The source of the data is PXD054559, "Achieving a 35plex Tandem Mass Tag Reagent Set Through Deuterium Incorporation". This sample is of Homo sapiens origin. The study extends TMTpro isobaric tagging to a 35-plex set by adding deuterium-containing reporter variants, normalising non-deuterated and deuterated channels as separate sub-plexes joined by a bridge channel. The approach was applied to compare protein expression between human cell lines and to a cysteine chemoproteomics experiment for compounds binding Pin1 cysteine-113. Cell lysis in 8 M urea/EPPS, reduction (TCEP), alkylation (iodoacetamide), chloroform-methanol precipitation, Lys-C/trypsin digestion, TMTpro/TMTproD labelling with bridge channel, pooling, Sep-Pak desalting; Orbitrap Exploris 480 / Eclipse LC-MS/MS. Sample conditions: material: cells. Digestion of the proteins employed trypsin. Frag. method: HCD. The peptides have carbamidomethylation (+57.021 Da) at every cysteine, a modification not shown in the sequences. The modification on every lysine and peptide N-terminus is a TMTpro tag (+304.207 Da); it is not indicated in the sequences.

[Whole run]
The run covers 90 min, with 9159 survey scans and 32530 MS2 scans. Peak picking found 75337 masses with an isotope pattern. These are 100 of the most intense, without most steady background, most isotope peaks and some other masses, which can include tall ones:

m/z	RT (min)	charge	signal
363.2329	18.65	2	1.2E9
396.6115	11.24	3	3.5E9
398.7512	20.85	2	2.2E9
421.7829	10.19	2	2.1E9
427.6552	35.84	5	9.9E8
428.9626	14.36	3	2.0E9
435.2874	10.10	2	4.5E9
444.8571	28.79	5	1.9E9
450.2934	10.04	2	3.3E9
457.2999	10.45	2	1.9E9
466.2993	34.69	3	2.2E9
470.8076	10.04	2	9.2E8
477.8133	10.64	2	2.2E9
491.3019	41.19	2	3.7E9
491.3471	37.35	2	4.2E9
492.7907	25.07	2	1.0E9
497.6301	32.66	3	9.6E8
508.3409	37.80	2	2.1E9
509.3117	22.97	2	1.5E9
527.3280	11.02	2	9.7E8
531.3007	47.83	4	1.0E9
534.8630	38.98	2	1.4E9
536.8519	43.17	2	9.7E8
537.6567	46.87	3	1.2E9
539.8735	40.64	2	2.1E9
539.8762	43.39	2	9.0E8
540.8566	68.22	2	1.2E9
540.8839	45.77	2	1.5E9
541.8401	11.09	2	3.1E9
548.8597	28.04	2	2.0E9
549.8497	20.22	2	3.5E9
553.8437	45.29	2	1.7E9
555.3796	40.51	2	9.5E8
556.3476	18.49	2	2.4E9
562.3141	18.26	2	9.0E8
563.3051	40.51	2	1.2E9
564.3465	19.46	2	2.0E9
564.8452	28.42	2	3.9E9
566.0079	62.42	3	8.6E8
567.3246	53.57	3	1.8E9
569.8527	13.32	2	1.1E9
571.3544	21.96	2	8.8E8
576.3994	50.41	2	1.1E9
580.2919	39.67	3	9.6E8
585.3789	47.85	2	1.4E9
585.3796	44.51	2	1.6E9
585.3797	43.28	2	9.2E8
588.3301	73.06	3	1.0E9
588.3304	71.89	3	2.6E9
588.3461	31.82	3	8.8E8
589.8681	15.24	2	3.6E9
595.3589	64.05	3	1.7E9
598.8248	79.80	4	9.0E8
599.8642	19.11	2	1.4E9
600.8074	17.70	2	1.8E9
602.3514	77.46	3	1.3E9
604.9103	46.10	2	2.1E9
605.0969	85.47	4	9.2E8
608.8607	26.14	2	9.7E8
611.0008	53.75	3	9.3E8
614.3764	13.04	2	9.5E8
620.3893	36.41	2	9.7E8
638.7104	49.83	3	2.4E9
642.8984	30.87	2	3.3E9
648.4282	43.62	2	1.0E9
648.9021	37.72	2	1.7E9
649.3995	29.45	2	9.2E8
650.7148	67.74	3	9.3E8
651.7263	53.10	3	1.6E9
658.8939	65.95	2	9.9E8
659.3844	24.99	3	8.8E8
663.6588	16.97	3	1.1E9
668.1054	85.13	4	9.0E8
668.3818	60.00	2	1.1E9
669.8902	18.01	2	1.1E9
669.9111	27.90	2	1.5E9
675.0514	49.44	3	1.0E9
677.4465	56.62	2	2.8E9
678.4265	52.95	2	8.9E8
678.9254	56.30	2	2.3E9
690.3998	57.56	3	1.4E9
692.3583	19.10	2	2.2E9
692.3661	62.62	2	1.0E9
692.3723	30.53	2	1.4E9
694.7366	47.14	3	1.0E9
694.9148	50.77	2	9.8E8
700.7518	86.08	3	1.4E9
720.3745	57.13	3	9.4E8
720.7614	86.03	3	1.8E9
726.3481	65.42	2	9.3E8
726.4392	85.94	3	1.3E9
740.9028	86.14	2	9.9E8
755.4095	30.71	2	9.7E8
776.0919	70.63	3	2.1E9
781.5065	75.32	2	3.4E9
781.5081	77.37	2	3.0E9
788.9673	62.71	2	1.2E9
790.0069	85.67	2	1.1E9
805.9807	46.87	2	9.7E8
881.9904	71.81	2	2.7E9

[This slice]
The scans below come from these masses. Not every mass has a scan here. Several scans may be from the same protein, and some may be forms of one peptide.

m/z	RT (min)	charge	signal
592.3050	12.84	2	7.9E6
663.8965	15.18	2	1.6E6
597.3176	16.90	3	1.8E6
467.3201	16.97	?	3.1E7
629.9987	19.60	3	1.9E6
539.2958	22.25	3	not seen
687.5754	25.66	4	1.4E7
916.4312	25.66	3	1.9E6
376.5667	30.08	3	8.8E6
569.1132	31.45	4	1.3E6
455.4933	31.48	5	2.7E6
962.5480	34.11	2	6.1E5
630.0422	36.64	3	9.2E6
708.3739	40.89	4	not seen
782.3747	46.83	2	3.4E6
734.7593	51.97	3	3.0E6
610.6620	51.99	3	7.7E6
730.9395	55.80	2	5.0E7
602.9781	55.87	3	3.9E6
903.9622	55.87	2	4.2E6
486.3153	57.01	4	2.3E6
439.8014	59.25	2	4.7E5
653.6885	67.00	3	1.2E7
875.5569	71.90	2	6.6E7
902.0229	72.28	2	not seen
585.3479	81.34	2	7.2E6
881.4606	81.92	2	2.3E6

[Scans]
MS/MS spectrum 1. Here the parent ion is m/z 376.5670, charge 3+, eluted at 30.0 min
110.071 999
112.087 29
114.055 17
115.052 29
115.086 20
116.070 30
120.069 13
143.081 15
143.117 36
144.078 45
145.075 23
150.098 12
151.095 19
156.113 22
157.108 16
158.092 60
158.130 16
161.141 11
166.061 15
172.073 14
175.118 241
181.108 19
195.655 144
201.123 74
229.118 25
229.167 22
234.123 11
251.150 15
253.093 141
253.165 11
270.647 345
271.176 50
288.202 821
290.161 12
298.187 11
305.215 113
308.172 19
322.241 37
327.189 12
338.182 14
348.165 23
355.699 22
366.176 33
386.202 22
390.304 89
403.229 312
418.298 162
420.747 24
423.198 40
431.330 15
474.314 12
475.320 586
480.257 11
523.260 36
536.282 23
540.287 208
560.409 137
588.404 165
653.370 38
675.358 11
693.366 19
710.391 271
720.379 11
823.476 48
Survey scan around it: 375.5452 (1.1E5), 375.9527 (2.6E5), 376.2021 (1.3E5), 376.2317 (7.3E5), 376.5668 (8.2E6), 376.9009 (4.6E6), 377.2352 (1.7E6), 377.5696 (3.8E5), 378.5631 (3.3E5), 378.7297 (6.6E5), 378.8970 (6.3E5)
Best match: IGLHDLR (near certain)
Protein: Multidrug resistance-associated protein 1 (ABCC1, P33527) (or a close relative)
Annotation:
| m/z | ion |
|---|---|
| 110.071 | immonium H |
| 112.087 | immonium R-NH3 |
| 157.108 | y1-H2O |
| 158.092 | y1-NH3 |
| 175.118 | y1 |
| 201.123 | int(DL-CO) |
| 229.118 | int(DL) |
| 251.150 | int(LH) |
| 253.093 | int(HD) |
| 270.647 | y4^2+ |
| 271.176 | y2-NH3 |
| 288.202 | y2 |
| 305.215 | tag ion |
| 308.172 | int(GLH) |
| 327.189 | y5^2+ |
| 355.699 | y6^2+ |
| 366.176 | int(LHD) |
| 386.202 | y3-NH3 |
| 390.304 | a1 |
| 403.229 | y3 |
| 418.298 | b1 |
| 420.747 | b5^2+ |
| 423.198 | int(GLHD) |
| 475.320 | b2 |
| 523.260 | y4-NH3 |
| 540.287 | y4 |
| 560.409 | a3 |
| 588.404 | b3 |
| 653.370 | y5 |
| 693.366 | y6-NH3 |
| 710.391 | y6 |

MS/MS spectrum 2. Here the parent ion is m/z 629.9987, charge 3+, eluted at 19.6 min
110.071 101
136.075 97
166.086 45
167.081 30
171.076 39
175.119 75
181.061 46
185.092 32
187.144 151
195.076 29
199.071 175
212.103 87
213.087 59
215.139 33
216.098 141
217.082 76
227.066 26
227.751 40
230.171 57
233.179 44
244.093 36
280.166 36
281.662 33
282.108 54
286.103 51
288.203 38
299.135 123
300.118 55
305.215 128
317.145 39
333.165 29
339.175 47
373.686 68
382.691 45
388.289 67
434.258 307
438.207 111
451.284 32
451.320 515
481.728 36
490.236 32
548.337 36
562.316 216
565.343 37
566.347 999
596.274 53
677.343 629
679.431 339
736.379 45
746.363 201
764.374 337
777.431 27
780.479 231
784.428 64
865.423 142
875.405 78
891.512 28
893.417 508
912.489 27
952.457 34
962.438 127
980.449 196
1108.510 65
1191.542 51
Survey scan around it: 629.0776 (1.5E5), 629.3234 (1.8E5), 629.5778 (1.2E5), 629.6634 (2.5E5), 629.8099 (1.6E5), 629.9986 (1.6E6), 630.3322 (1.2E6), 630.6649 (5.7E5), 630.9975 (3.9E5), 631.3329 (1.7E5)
Best match: EQDSESQTLDK (near certain)
Protein: Caspase-8 (CASP8, Q14790)
Annotation:
| m/z | ion |
|---|---|
| 187.144 | int(TL-CO) |
| 199.071 | int(SE-H2O) |
| 215.139 | int(TL) |
| 216.098 | int(SQ) |
| 217.082 | int(SE) |
| 244.093 | int(QD) |
| 299.135 | int(SQT-H2O) |
| 305.215 | tag ion |
| 317.145 | int(SQT) |
| 434.258 | b1 |
| 451.320 | y1 |
| 548.337 | y2-H2O |
| 562.316 | b2 |
| 566.347 | y2 |
| 677.343 | b3 |
| 679.431 | y3 |
| 736.379 | a4 |
| 746.363 | b4-H2O |
| 764.374 | b4 |
| 780.479 | y4 |
| 865.423 | a5 |
| 875.405 | b5-H2O |
| 891.512 | y5-NH3 |
| 893.417 | b5 |
| 952.457 | a6 |
| 962.438 | b6-H2O |
| 980.449 | b6 |
| 1108.510 | b7 |
| 1191.542 | b8-H2O |

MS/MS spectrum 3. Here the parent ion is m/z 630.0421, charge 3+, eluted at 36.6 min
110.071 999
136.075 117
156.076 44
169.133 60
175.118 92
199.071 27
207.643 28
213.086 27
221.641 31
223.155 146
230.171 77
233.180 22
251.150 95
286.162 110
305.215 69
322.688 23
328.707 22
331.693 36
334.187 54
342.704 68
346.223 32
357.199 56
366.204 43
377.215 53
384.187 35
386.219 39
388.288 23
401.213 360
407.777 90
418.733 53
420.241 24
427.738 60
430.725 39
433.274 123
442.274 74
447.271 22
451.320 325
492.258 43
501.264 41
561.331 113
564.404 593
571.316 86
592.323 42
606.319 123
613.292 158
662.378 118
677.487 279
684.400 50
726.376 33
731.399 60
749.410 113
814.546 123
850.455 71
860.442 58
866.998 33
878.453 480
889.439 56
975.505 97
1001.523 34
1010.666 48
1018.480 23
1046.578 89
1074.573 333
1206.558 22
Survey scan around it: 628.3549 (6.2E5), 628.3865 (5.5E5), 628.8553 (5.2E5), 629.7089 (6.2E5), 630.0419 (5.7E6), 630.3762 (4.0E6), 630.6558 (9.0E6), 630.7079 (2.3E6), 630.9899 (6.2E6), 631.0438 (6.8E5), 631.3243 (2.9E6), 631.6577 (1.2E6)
Best match: QQTSEPVHILK (near certain)
Protein: E3 ubiquitin-protein ligase MYCBP2 (MYCBP2, O75592)
Annotation:
| m/z | ion |
|---|---|
| 110.071 | immonium H |
| 223.155 | int(HI-CO) |
| 251.150 | int(HI) |
| 305.215 | tag ion |
| 334.187 | int(PVH) |
| 407.777 | y4^2+ |
| 433.274 | b1 |
| 447.271 | int(PVHI) |
| 451.320 | y1 |
| 561.331 | b2 |
| 564.404 | y2 |
| 606.319 | b8^2+ |
| 662.378 | b3 |
| 677.487 | y3 |
| 731.399 | b4-H2O |
| 749.410 | b4 |
| 814.546 | y4 |
| 850.455 | a5 |
| 860.442 | b5-H2O |
| 878.453 | b5 |
| 975.505 | b6 |
| 1010.666 | y6 |
| 1046.578 | a7 |
| 1074.573 | b7 |
Probably co-isolated: HELSTEYIPDPER, charge 3, m/z 630.66; its peaks: y1 175.118, y3 401.213, b2 571.316, y5 613.292, b3 684.400, y6 726.376, y7 889.439, b6 1001.523, y8 1018.480, y10 1206.558

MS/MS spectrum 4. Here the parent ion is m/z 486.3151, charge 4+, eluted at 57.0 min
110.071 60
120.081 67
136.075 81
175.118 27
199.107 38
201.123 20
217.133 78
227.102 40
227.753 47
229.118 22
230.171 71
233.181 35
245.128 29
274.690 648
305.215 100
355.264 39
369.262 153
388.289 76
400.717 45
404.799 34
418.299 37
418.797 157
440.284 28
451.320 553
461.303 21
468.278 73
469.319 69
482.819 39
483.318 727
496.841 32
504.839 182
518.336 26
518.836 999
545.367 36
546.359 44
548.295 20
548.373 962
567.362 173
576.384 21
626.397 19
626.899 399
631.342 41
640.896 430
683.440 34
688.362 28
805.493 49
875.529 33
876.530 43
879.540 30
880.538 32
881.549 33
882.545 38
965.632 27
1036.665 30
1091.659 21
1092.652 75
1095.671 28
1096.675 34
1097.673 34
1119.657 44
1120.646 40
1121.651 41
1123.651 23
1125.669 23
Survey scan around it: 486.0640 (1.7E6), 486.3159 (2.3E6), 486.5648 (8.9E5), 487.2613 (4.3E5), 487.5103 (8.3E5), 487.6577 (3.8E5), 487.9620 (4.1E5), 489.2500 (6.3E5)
Best match: KVEAPFIPK as its M+1 isotope (near certain)
Protein: cAMP-dependent protein kinase catalytic subunit alpha (PRKACA, P17612) (or a close relative)
Annotation:
| m/z | ion |
|---|---|
| 120.081 | immonium F |
| 201.123 | int(VE-CO) |
| 217.133 | int(PF-CO) |
| 229.118 | int(VE) |
| 245.128 | int(PF) |
| 274.690 | y2^2+ |
| 305.215 | tag ion |
| 369.262 | b1^2+ |
| 418.797 | b2^2+ |
| 451.320 | y1 |
| 483.318 | b3^2+ |
| 518.836 | b4^2+ |
| 548.373 | y2 |
| 567.362 | b5^2+ |
| 640.896 | b6^2+ |
| 965.632 | b3 |
| 1036.665 | b4 |

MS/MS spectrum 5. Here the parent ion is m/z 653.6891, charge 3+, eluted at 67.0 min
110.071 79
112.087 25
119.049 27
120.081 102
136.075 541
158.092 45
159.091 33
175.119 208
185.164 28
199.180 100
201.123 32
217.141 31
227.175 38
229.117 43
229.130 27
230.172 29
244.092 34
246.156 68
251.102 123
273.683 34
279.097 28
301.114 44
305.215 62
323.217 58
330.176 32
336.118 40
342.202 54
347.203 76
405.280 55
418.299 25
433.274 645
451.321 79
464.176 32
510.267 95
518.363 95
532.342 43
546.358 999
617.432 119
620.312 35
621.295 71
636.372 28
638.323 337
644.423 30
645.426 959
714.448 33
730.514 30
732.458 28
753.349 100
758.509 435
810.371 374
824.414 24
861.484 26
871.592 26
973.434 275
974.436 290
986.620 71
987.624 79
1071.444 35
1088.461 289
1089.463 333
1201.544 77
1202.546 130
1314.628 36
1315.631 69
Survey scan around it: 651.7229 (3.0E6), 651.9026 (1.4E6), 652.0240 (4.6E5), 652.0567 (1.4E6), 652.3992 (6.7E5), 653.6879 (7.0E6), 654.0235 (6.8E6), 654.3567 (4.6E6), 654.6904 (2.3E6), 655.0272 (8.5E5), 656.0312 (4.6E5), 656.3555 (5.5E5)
Best match: QLVLIDYGDQYTAR (near certain)
Protein: Nucleoside diphosphate kinase homolog 7 (NME7, Q9Y5B8)
Annotation:
| m/z | ion |
|---|---|
| 112.087 | immonium R-NH3 |
| 136.075 | immonium Y |
| 158.092 | y1-NH3 |
| 175.119 | y1 |
| 199.180 | int(LI-CO) |
| 201.123 | int(ID-CO) |
| 227.175 | int(LI) |
| 229.117 | int(ID) |
| 229.130 | y2-NH3 |
| 244.092 | int(DQ) |
| 246.156 | y2 |
| 251.102 | int(DY-CO) |
| 279.097 | int(DY) |
| 301.114 | int(GDQ) |
| 305.215 | tag ion |
| 330.176 | y3-NH3 |
| 336.118 | int(DYG) |
| 342.202 | int(LID) |
| 347.203 | y3 |
| 405.280 | a1 |
| 433.274 | b1 |
| 464.176 | int(YGDQ) |
| 510.267 | y4 |
| 518.363 | a2 |
| 546.358 | b2 |
| 617.432 | a3 |
| 620.312 | y5-H2O |
| 621.295 | y5-NH3 |
| 638.323 | y5 |
| 645.426 | b3 |
| 730.514 | a4 |
| 753.349 | y6 |
| 758.509 | b4 |
| 810.371 | y7 |
| 871.592 | b5 |
| 973.434 | y8 |
| 974.436 | y8 iso1 |
| 986.620 | b6 |
| 987.624 | b6 iso1 |
| 1071.444 | y9-NH3 |
| 1088.461 | y9 |
| 1089.463 | y9 iso1 |
| 1201.544 | y10 |
| 1314.628 | y11 |

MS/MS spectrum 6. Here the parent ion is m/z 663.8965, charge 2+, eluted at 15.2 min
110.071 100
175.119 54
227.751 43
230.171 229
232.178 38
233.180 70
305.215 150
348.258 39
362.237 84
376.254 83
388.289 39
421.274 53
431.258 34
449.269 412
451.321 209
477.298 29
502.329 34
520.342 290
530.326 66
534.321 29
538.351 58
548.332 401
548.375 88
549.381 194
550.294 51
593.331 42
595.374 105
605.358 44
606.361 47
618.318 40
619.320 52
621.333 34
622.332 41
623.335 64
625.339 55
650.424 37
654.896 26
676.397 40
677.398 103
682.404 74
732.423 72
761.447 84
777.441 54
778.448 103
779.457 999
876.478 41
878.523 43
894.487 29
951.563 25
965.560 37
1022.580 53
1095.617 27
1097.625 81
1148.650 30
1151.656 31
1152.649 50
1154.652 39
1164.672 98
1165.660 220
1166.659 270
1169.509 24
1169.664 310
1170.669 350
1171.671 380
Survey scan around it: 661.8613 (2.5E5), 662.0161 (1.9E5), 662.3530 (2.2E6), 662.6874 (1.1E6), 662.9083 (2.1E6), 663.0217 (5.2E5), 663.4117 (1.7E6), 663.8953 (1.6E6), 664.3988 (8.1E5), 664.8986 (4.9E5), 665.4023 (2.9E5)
Best match: GSVPSGSK (near certain)
Protein: RNA exonuclease 4 (REXO4, Q9GZR2)
Annotation:
| m/z | ion |
|---|---|
| 305.215 | tag ion |
| 362.237 | b1 |
| 421.274 | a2 |
| 431.258 | b2-H2O |
| 449.269 | b2 |
| 451.321 | y1 |
| 520.342 | a3 |
| 530.326 | b3-H2O |
| 538.351 | y2 |
| 548.332 | b3 |
| 595.374 | y3 |
| 654.896 | parent-H2O^2+ |
| 682.404 | y4 |
| 732.423 | b5 |
| 761.447 | y5-H2O |
| 779.457 | y5 |
| 876.478 | b7 |
| 878.523 | y6 |
| 965.560 | y7 |

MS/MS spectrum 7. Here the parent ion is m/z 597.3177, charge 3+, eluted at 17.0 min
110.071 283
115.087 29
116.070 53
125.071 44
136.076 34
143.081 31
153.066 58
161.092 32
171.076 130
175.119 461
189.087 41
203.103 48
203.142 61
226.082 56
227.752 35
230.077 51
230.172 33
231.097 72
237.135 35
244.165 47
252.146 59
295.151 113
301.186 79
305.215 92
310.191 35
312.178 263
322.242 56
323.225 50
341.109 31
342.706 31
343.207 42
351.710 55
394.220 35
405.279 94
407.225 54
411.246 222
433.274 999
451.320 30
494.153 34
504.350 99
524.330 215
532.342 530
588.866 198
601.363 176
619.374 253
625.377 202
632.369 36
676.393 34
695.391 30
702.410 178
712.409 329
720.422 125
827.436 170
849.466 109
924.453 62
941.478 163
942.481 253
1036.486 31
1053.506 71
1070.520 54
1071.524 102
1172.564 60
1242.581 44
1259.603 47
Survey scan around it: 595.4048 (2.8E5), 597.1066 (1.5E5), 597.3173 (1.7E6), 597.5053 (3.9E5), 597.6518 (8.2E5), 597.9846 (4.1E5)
Best match: QVSTENDSTLVHR (near certain)
Protein: E3 ubiquitin-protein ligase MYCBP2 (MYCBP2, O75592)
Annotation:
| m/z | ion |
|---|---|
| 110.071 | immonium H |
| 161.092 | int(ST-CO) |
| 171.076 | int(ST-H2O) |
| 175.119 | y1 |
| 189.087 | int(ST) |
| 203.103 | int(TE-CO) |
| 230.077 | int(ND) |
| 231.097 | int(TE) |
| 237.135 | int(VH) |
| 295.151 | y2-NH3 |
| 305.215 | tag ion |
| 312.178 | y2 |
| 394.220 | y3-NH3 |
| 405.279 | a1 |
| 411.246 | y3 |
| 433.274 | b1 |
| 504.350 | a2 |
| 524.330 | y4 |
| 532.342 | b2 |
| 601.363 | b3-H2O |
| 619.374 | b3 |
| 625.377 | y5 |
| 702.410 | b4-H2O |
| 712.409 | y6 |
| 720.422 | b4 |
| 827.436 | y7 |
| 849.466 | b5 |
| 924.453 | y8-NH3 |
| 941.478 | y8 |
| 1070.520 | y9 |

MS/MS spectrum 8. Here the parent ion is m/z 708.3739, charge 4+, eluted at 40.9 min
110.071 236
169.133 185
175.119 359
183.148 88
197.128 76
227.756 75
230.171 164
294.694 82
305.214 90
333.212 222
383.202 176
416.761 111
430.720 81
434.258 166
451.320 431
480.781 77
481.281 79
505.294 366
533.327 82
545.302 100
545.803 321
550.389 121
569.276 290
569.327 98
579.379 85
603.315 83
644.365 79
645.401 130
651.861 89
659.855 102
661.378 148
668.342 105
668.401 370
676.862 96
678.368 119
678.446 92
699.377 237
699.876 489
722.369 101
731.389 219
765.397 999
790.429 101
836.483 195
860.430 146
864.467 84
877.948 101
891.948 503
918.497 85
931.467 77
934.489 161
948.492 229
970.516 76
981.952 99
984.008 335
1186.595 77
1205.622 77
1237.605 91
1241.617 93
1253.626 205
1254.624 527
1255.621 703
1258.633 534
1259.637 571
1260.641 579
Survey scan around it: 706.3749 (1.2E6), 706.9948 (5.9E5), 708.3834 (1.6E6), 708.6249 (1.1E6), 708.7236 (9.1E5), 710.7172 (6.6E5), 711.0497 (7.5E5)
Best match: EAPEEAQLDRPGQGIAVPVGEAHR (near certain)
Protein: Solute carrier family 38 member 10 (SLC38A10, Q9HBR0)
Annotation:
| m/z | ion |
|---|---|
| 110.071 | immonium H |
| 175.119 | y1 |
| 305.214 | tag ion |
| 383.202 | y7^2+ |
| 434.258 | b1 |
| 505.294 | b2 |
| 569.276 | y5 |
| 668.342 | y6 |
| 722.369 | b10^2+ |
| 731.389 | b4 |
| 765.397 | y7 |
| 860.430 | b5 |
| 864.467 | y8 |
| 891.948 | b14^2+ |
| 931.467 | b6 |
| 948.492 | b15^2+ |
| 984.008 | b16^2+ |

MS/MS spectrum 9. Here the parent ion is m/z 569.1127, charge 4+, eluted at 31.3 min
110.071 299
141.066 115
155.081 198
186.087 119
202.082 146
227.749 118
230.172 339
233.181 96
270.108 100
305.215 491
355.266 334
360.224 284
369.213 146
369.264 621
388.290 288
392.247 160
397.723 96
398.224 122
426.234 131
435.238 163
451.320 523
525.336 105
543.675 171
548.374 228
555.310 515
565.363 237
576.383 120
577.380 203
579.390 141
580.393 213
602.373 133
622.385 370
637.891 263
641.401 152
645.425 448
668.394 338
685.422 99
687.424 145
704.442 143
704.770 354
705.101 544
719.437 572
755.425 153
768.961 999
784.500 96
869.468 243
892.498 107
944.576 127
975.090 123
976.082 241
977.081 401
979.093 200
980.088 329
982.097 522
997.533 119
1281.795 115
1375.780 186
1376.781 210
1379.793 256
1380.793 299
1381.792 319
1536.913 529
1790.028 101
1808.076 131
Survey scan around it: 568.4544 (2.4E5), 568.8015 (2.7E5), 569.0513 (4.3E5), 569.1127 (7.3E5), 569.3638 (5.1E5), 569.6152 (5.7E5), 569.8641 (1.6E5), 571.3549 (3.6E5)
Best match: KPASGPGAVVRPPK (near certain)
Protein: RNA exonuclease 4 (REXO4, Q9GZR2)
Annotation:
| m/z | ion |
|---|---|
| 305.215 | tag ion |
| 369.264 | b1^2+ |
| 451.320 | y1 |
| 525.336 | b5^2+ |
| 543.675 | b11^3+ |
| 548.374 | y2 |
| 602.373 | b7^2+ |
| 637.891 | b8^2+ |
| 641.401 | y10^2+ |
| 645.425 | y3 |
| 687.424 | b9^2+ |
| 768.961 | y13^2+ |
| 784.500 | y4-NH3 |
| 1281.795 | y10 |
| 1536.913 | y13 |
Probably co-isolated: SYLSGGAGAAGGGGADPGNK, charge 4, m/z 568.80; its peaks: b2 555.310, y2 565.363, y3 622.385, b3 668.394, y4 719.437, b4 755.425, b6 869.468, b8 997.533

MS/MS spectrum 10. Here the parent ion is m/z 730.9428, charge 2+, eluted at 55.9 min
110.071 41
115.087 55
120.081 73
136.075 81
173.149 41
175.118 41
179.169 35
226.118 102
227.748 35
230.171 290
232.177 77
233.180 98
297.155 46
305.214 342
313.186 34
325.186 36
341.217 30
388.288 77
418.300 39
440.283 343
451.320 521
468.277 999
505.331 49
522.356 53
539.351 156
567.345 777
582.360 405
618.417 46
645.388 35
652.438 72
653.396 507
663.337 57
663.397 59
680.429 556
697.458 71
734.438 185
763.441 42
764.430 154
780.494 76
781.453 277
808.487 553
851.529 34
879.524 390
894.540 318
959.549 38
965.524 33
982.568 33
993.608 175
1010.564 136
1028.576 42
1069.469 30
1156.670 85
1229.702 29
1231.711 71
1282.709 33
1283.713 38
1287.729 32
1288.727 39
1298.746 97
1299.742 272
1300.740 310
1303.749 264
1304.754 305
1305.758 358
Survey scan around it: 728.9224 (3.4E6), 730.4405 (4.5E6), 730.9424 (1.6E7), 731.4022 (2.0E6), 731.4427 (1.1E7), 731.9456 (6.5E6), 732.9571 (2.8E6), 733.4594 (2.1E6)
Best match: YVLQAMK (near certain)
Protein: Mitochondrial import inner membrane translocase subunit TIM14 (DNAJC19, Q96DA6)
Annotation:
| m/z | ion |
|---|---|
| 136.075 | immonium Y |
| 305.214 | tag ion |
| 313.186 | int(LQA) |
| 341.217 | int(VLQ) |
| 440.283 | a1 |
| 451.320 | y1 |
| 468.277 | b1 |
| 539.351 | a2 |
| 567.345 | b2 |
| 582.360 | y2 |
| 652.438 | a3 |
| 653.396 | y3 |
| 680.429 | b3 |
| 763.441 | y4-H2O |
| 764.430 | y4-NH3 |
| 780.494 | a4 |
| 781.453 | y4 |
| 808.487 | b4 |
| 851.529 | a5 |
| 879.524 | b5 |
| 894.540 | y5 |
| 982.568 | a6 |
| 993.608 | y6 |
| 1010.564 | b6 |

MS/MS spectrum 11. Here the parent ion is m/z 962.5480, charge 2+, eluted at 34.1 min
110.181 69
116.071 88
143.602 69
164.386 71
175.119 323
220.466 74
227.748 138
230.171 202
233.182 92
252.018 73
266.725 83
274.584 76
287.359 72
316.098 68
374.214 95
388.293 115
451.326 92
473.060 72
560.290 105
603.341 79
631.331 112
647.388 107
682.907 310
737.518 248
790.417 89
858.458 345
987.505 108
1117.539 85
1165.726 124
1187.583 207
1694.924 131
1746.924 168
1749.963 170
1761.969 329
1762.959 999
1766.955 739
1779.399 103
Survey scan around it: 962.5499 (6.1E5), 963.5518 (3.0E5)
Best match: KAEEVQAWAQR (near certain)
Protein: Small ribosomal subunit protein mS26 (MRPS26, Q9BYN8)
Annotation:
| m/z | ion |
|---|---|
| 175.119 | y1 |
| 374.214 | y3 |
| 560.290 | y4 |
| 631.331 | y5 |
| 647.388 | b6^2+ |
| 682.907 | b7^2+ |
| 737.518 | b1 |
| 858.458 | y7 |
| 987.505 | y8 |
| 1165.726 | b5 |
| 1187.583 | y10 |
| 1749.963 | b10 |

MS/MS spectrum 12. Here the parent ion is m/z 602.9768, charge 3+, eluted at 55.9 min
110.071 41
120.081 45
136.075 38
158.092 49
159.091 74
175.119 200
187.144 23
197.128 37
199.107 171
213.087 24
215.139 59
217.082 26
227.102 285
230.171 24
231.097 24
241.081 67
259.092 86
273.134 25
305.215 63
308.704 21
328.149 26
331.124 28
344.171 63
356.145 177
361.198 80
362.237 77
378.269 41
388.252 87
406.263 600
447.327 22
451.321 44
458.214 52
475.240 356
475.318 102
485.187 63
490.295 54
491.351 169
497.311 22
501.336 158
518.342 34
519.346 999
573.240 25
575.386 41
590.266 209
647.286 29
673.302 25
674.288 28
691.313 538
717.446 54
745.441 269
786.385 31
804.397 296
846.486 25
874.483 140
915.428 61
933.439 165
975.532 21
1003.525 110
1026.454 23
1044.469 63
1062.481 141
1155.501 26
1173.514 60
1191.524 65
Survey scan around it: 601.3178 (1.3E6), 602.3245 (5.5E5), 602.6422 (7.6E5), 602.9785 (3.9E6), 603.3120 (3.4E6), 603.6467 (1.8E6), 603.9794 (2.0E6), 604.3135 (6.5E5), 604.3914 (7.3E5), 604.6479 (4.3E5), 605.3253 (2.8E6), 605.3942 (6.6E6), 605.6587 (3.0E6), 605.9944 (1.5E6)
Best match: TIPEEELTDNWR (near certain)
Protein: Separin (ESPL1, Q14674)
Annotation:
| m/z | ion |
|---|---|
| 158.092 | y1-NH3 |
| 159.091 | immonium W |
| 175.119 | y1 |
| 187.144 | int(LT-CO) |
| 197.128 | int(LT-H2O) |
| 199.107 | int(PE-CO) |
| 215.139 | int(LT) |
| 217.082 | int(TD) |
| 227.102 | int(PE) |
| 231.097 | int(EE-CO) |
| 241.081 | int(EE-H2O) |
| 259.092 | int(EE) |
| 305.215 | tag ion |
| 331.124 | int(TDN) |
| 344.171 | y2-NH3 |
| 356.145 | int(PEE) |
| 361.198 | y2 |
| 378.269 | a1 |
| 406.263 | b1 |
| 458.214 | y3-NH3 |
| 475.240 | y3 |
| 485.187 | int(PEEE) |
| 491.351 | a2 |
| 501.336 | b2-H2O |
| 519.346 | b2 |
| 573.240 | y4-NH3 |
| 590.266 | y4 |
| 673.302 | y5-H2O |
| 674.288 | y5-NH3 |
| 691.313 | y5 |
| 717.446 | a4 |
| 745.441 | b4 |
| 786.385 | y6-H2O |
| 804.397 | y6 |
| 846.486 | a5 |
| 874.483 | b5 |
| 915.428 | y7-H2O |
| 933.439 | y7 |
| 975.532 | a6 |
| 1003.525 | b6 |
| 1044.469 | y8-H2O |
| 1062.481 | y8 |
| 1173.514 | y9-H2O |
| 1191.524 | y9 |

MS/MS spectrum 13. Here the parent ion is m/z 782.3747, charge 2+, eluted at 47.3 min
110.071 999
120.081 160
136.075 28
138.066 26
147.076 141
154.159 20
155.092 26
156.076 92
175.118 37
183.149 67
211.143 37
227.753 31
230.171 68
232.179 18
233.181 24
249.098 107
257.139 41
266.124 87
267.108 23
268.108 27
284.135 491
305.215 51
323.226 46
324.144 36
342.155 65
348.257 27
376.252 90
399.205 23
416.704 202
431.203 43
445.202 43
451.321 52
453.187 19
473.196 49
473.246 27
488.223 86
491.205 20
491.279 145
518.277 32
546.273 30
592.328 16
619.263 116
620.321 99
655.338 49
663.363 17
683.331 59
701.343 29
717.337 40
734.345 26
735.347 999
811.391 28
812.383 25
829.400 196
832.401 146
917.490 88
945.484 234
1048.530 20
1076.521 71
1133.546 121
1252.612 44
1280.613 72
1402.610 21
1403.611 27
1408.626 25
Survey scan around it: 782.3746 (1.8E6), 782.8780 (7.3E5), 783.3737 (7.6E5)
Best match: ADEDPIMGFHQ (near certain)
Protein: Nuclear transport factor 2 (NUTF2, P61970)
Annotation:
| m/z | ion |
|---|---|
| 110.071 | immonium H |
| 120.081 | immonium F |
| 147.076 | y1 |
| 183.149 | int(PI-CO) |
| 211.143 | int(PI) |
| 266.124 | y2-H2O |
| 267.108 | y2-NH3 |
| 284.135 | y2 |
| 305.215 | tag ion |
| 342.155 | int(GFH) |
| 348.257 | a1 |
| 376.252 | b1 |
| 399.205 | int(PIMG) |
| 431.203 | y3 |
| 473.196 | int(MGFH) |
| 488.223 | y4 |
| 491.279 | b2 |
| 546.273 | int(PIMGF) |
| 592.328 | a3 |
| 619.263 | y5 |
| 620.321 | b3 |
| 683.331 | int(PIMGFH) |
| 717.337 | b4-H2O |
| 735.347 | b4 |
| 829.400 | y7 |
| 832.401 | b5 |
| 917.490 | a6 |
| 945.484 | b6 |
| 1048.530 | a7 |
| 1076.521 | b7 |
| 1133.546 | b8 |
| 1252.612 | a9 |
| 1280.613 | b9 |

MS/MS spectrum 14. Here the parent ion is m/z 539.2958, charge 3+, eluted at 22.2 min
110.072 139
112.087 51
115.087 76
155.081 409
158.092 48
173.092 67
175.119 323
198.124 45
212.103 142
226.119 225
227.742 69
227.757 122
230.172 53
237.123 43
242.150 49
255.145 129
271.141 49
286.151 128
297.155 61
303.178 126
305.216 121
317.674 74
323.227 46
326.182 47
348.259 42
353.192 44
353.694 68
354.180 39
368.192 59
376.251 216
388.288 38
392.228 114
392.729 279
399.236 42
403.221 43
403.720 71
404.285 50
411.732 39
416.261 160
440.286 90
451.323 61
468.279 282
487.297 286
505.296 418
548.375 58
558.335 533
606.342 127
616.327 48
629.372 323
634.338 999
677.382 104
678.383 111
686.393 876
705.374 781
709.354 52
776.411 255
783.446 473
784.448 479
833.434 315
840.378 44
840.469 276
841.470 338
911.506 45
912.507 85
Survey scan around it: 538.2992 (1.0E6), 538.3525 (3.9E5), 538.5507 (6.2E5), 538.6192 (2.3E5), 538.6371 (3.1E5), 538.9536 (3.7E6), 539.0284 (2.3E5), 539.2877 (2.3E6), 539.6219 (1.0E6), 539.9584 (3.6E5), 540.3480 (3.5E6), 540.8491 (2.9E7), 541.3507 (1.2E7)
Best match: AEEAAGPGAAALQR (near certain)
Protein: BTB/POZ domain-containing protein 2 (BTBD2, Q9BX70)
Annotation:
| m/z | ion |
|---|---|
| 112.087 | immonium R-NH3 |
| 155.081 | int(GP) |
| 158.092 | y1-NH3 |
| 175.119 | y1 |
| 212.103 | int(GPG) |
| 226.119 | int(AGP) |
| 242.150 | int(LQ) |
| 271.141 | int(GAAA) |
| 286.151 | y2-NH3 |
| 297.155 | int(AAGP) |
| 303.178 | y2 |
| 305.216 | tag ion |
| 348.259 | a1 |
| 368.192 | int(PGAAA) |
| 376.251 | b1 |
| 392.228 | y8^2+ |
| 399.236 | y3-NH3 |
| 416.261 | y3 |
| 487.297 | y4 |
| 505.296 | b2 |
| 558.335 | y5 |
| 606.342 | a3 |
| 616.327 | b3-H2O |
| 629.372 | y6 |
| 634.338 | b3 |
| 677.382 | a4 |
| 686.393 | y7 |
| 705.374 | b4 |
| 776.411 | b5 |
| 783.446 | y8 |
| 784.448 | y8 iso1 |
| 833.434 | b6 |
| 840.469 | y9 |
| 911.506 | y10 |

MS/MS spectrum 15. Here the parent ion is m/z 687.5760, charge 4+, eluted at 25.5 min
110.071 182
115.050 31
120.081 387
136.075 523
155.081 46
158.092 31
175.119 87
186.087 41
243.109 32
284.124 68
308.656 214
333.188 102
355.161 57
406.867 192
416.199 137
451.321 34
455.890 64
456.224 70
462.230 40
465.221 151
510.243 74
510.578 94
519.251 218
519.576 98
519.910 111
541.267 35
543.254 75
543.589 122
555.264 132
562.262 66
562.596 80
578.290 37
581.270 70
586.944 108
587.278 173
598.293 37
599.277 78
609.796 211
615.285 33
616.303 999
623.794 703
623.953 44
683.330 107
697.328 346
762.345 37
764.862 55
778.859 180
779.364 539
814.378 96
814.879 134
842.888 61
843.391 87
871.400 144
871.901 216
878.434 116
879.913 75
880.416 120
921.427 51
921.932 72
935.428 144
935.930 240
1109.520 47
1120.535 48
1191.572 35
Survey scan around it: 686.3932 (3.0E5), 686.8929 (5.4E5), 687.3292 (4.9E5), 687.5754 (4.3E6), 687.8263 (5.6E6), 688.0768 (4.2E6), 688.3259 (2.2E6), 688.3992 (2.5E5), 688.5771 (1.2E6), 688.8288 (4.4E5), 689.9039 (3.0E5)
Best match: TREEECHFYAGGQVYPGEASR (near certain)
Protein: Peroxiredoxin-4 (PRDX4, Q13162)
Annotation:
| m/z | ion |
|---|---|
| 110.071 | immonium H |
| 115.050 | int(GG) |
| 120.081 | immonium F |
| 136.075 | immonium Y |
| 155.081 | int(PG) |
| 158.092 | y1-NH3 |
| 175.119 | y1 |
| 186.087 | int(GQ) |
| 243.109 | int(GGQ) |
| 284.124 | int(PGE) |
| 308.656 | y6^2+ |
| 333.188 | y3 |
| 355.161 | int(PGEA) |
| 416.199 | b7^3+ |
| 462.230 | y4 |
| 465.221 | b8^3+ |
| 519.251 | y5 |
| 519.576 | b9^3+ |
| 519.910 | b9^3+ iso1 |
| 543.254 | b10^3+ |
| 543.589 | b10^3+ iso1 |
| 555.264 | b6^2+ |
| 562.262 | b11^3+ |
| 562.596 | b11^3+ iso1 |
| 581.270 | b12^3+ |
| 598.293 | y6-H2O |
| 599.277 | y6-NH3 |
| 615.285 | b7-NH3^2+ |
| 616.303 | y6 |
| 623.794 | b7^2+ |
| 623.953 | b13^3+ |
| 697.328 | b8^2+ |
| 762.345 | y7-NH3 |
| 778.859 | b9^2+ |
| 779.364 | y7 |
| 814.378 | b10^2+ |
| 814.879 | b10^2+ iso1 |
| 842.888 | b11^2+ |
| 843.391 | b11^2+ iso1 |
| 871.400 | b12^2+ |
| 871.901 | b12^2+ iso1 |
| 878.434 | y8 |
| 935.428 | b13^2+ |
| 935.930 | b13^2+ iso1 |
| 1109.520 | b6 |
| 1120.535 | y11 |
| 1191.572 | y12 |

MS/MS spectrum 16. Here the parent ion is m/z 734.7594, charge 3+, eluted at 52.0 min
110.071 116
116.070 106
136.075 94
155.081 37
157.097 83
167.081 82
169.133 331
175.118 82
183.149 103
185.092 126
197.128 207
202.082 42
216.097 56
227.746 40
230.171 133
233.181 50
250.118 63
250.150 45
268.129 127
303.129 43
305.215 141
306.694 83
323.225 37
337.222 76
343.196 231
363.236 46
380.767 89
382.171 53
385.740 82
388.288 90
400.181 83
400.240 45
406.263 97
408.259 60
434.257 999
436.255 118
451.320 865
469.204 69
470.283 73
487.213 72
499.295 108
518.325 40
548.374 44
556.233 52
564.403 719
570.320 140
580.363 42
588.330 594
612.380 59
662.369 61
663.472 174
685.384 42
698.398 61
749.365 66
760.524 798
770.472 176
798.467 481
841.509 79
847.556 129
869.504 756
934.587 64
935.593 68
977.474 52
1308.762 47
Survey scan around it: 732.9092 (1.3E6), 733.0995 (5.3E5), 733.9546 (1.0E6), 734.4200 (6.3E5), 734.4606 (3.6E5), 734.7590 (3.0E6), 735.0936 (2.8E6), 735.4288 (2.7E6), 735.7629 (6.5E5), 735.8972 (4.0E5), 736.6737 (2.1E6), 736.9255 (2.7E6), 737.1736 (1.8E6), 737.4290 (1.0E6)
Best match: EPGPIAPSTNSSPVLK (near certain)
Protein: Separin (ESPL1, Q14674)
Annotation:
| m/z | ion |
|---|---|
| 155.081 | int(PG) |
| 157.097 | int(PS-CO) |
| 167.081 | int(PS-H2O) |
| 169.133 | int(PV-CO) |
| 185.092 | int(PS) |
| 197.128 | int(PV) |
| 202.082 | int(NS) |
| 216.097 | int(TN) |
| 303.129 | int(STN) |
| 305.215 | tag ion |
| 380.767 | y4^2+ |
| 400.181 | int(PSTN) |
| 406.263 | a1 |
| 434.257 | b1 |
| 436.255 | int(PGPIA) |
| 451.320 | y1 |
| 487.213 | int(PSTNS) |
| 564.403 | y2 |
| 570.320 | b3-H2O |
| 588.330 | b3 |
| 663.472 | y3 |
| 685.384 | b4 |
| 760.524 | y4 |
| 770.472 | a5 |
| 798.467 | b5 |
| 841.509 | a6 |
| 847.556 | y5 |
| 869.504 | b6 |
| 934.587 | y6 |
| 935.593 | y6 iso1 |

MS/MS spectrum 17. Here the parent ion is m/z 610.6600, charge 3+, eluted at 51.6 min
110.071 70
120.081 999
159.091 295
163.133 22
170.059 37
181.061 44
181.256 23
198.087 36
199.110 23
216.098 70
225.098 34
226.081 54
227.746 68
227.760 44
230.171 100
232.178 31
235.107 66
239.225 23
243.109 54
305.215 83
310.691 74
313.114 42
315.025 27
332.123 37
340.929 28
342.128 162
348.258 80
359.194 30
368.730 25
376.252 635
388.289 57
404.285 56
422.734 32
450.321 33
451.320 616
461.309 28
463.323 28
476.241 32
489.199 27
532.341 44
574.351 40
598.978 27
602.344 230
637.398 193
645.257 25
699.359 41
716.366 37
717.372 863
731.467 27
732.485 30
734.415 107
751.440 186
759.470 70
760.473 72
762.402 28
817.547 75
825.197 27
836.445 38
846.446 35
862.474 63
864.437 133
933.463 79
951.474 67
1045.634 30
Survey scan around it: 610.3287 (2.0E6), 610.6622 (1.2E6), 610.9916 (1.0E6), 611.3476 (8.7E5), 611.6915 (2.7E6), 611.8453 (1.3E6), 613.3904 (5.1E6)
Best match: APEDFSQNWK (near certain)
Protein: RNA exonuclease 4 (REXO4, Q9GZR2)
Annotation:
| m/z | ion |
|---|---|
| 120.081 | immonium F |
| 159.091 | immonium W |
| 198.087 | int(SQ-H2O) |
| 216.098 | int(SQ) |
| 235.107 | int(FS) |
| 243.109 | int(QN) |
| 305.215 | tag ion |
| 310.691 | y2-NH3^2+ |
| 342.128 | int(PED) |
| 348.258 | a1 |
| 376.252 | b1 |
| 451.320 | y1 |
| 489.199 | int(PEDF) |
| 574.351 | a3 |
| 602.344 | b3 |
| 637.398 | y2 |
| 699.359 | b4-H2O |
| 717.372 | b4 |
| 734.415 | y3-NH3 |
| 751.440 | y3 |
| 836.445 | a5 |
| 862.474 | y4-NH3 |
| 864.437 | b5 |
| 933.463 | b6-H2O |
| 951.474 | b6 |

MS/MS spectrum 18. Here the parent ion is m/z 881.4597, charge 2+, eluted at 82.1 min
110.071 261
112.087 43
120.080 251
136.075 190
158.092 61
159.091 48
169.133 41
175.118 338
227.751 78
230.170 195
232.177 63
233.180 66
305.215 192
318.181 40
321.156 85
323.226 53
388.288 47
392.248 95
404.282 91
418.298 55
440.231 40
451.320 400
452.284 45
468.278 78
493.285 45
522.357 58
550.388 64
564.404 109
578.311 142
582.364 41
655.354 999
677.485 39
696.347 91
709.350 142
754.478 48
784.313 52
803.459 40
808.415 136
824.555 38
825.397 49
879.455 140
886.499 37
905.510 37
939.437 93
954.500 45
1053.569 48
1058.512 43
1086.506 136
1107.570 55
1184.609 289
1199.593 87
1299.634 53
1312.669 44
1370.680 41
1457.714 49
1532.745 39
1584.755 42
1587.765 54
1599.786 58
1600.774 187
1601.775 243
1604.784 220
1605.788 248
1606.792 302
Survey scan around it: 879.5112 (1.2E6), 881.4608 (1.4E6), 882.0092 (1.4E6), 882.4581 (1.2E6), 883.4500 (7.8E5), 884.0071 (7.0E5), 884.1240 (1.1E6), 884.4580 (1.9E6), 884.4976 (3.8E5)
Best match: SADMVALDGFIYR (near certain)
Protein: Kelch repeat and BTB domain-containing protein 11 (KBTBD11, O94819)
Annotation:
| m/z | ion |
|---|---|
| 112.087 | immonium R-NH3 |
| 120.080 | immonium F |
| 136.075 | immonium Y |
| 158.092 | y1-NH3 |
| 175.118 | y1 |
| 305.215 | tag ion |
| 318.181 | int(GFI) |
| 321.156 | y2-NH3 |
| 392.248 | b1 |
| 578.311 | b3 |
| 655.354 | y5 |
| 709.350 | b4 |
| 808.415 | b5 |
| 879.455 | b6 |
| 954.500 | y8 |
| 1053.569 | y9 |
| 1107.570 | b8 |
| 1184.609 | y10 |
| 1299.634 | y11 |
| 1370.680 | y12 |

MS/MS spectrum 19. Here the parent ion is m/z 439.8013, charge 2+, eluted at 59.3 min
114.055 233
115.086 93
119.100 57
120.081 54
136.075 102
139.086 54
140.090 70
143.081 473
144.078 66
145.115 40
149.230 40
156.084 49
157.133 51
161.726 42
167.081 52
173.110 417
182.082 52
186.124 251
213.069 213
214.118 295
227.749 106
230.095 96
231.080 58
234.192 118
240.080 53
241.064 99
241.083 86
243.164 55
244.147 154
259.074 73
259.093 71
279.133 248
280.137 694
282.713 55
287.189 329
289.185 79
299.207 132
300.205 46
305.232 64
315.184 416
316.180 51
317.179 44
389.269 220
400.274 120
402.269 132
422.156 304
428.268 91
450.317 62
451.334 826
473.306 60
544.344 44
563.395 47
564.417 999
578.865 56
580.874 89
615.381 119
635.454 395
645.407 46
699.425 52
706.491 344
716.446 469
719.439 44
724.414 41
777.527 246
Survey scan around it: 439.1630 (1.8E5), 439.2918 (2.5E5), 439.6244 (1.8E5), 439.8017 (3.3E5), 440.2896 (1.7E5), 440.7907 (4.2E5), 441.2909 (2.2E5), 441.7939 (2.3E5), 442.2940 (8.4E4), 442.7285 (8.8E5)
Best match: none found

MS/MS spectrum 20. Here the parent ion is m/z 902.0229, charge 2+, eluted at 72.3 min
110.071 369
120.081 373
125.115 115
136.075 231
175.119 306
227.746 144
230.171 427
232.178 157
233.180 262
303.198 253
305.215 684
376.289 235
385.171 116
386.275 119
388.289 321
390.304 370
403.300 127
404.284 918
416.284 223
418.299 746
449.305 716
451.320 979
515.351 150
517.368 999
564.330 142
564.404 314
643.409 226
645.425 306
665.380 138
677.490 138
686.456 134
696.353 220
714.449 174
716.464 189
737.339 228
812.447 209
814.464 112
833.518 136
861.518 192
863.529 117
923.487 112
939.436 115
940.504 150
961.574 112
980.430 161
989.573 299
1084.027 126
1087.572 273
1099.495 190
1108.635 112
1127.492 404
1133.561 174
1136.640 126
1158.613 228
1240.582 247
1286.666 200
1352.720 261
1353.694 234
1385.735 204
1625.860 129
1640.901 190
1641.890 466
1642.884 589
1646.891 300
Best match: LVQAFQYT[-18.0106]DK (toss-up); alternatively LVQAFQYTD[-18.0106]K (long shot)
Same sequence; the site is what is uncertain.
Protein: Peroxiredoxin-4 (PRDX4, Q13162), if the peptide is right
Annotation under the best match:
| m/z | ion |
|---|---|
| 120.081 | immonium F |
| 136.075 | immonium Y |
| 305.215 | tag ion |
| 390.304 | a1 |
| 418.299 | b1 |
| 451.320 | y1 |
| 517.368 | b2 |
| 645.425 | b3 |
| 716.464 | b4 |
| 812.447 | y4 |
| 863.529 | b5 |
| 923.487 | y5-NH3 |
| 940.504 | y5 |
| 1087.572 | y6 |
| 1136.640 | b7-H2O |
| 1158.613 | y7 |
| 1286.666 | y8 |
| 1352.720 | b9 |
| 1385.735 | y9 |

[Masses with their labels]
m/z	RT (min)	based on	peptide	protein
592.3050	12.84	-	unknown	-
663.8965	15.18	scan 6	GSVPSGSK	REXO4
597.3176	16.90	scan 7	QVSTENDSTLVHR	MYCBP2
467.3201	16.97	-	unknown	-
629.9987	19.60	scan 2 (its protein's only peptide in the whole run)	EQDSESQTLDK	CASP8 (rests on one peptide)
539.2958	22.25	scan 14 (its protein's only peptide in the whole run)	AEEAAGPGAAALQR	BTBD2 (rests on one peptide)
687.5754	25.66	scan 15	TREEECHFYAGGQVYPGEASR	PRDX4
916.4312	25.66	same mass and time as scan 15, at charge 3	TREEECHFYAGGQVYPGEASR	PRDX4
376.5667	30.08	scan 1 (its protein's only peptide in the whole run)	IGLHDLR	ABCC1 (or a close relative) (rests on one peptide)
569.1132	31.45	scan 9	KPASGPGAVVRPPK	REXO4
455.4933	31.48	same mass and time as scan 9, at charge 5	KPASGPGAVVRPPK	REXO4
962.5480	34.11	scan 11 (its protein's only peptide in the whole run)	KAEEVQAWAQR	MRPS26 (rests on one peptide)
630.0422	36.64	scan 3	QQTSEPVHILK	MYCBP2
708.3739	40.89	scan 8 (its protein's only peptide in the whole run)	EAPEEAQLDRPGQGIAVPVGEAHR	SLC38A10 (rests on one peptide)
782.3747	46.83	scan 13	ADEDPIMGFHQ	NUTF2
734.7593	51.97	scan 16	EPGPIAPSTNSSPVLK	ESPL1
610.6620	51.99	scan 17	APEDFSQNWK	REXO4
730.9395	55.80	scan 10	YVLQAMK	DNAJC19
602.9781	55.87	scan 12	TIPEEELTDNWR	ESPL1
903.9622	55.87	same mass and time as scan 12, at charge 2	TIPEEELTDNWR	ESPL1
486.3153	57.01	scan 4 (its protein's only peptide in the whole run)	KVEAPFIPK as its M+1 isotope	PRKACA (or a close relative) (rests on one peptide)
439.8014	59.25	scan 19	unknown	-
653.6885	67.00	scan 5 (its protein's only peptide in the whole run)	QLVLIDYGDQYTAR	NME7 (rests on one peptide)
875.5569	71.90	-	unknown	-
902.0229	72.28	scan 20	LVQAFQYT[-18.0106]DK (only a guess)	PRDX4, if the peptide is right
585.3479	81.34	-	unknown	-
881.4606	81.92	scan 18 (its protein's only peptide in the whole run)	SADMVALDGFIYR	KBTBD11 (rests on one peptide)

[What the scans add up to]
- Scans 3 and 7: 2 peptides of E3 ubiquitin-protein ligase MYCBP2 (MYCBP2, O75592). These scans cover residues 1398-1408 and 1622-1634 of its 4678 residues.
- Scans 6, 9 and 17: 3 peptides of RNA exonuclease 4 (REXO4, Q9GZR2). These scans cover residues 48-71 and 130-137 of its 422 residues.
- Scans 12 and 16: 2 peptides of Separin (ESPL1, Q14674). These scans cover residues 1115-1130 and 1487-1498 of its 2120 residues.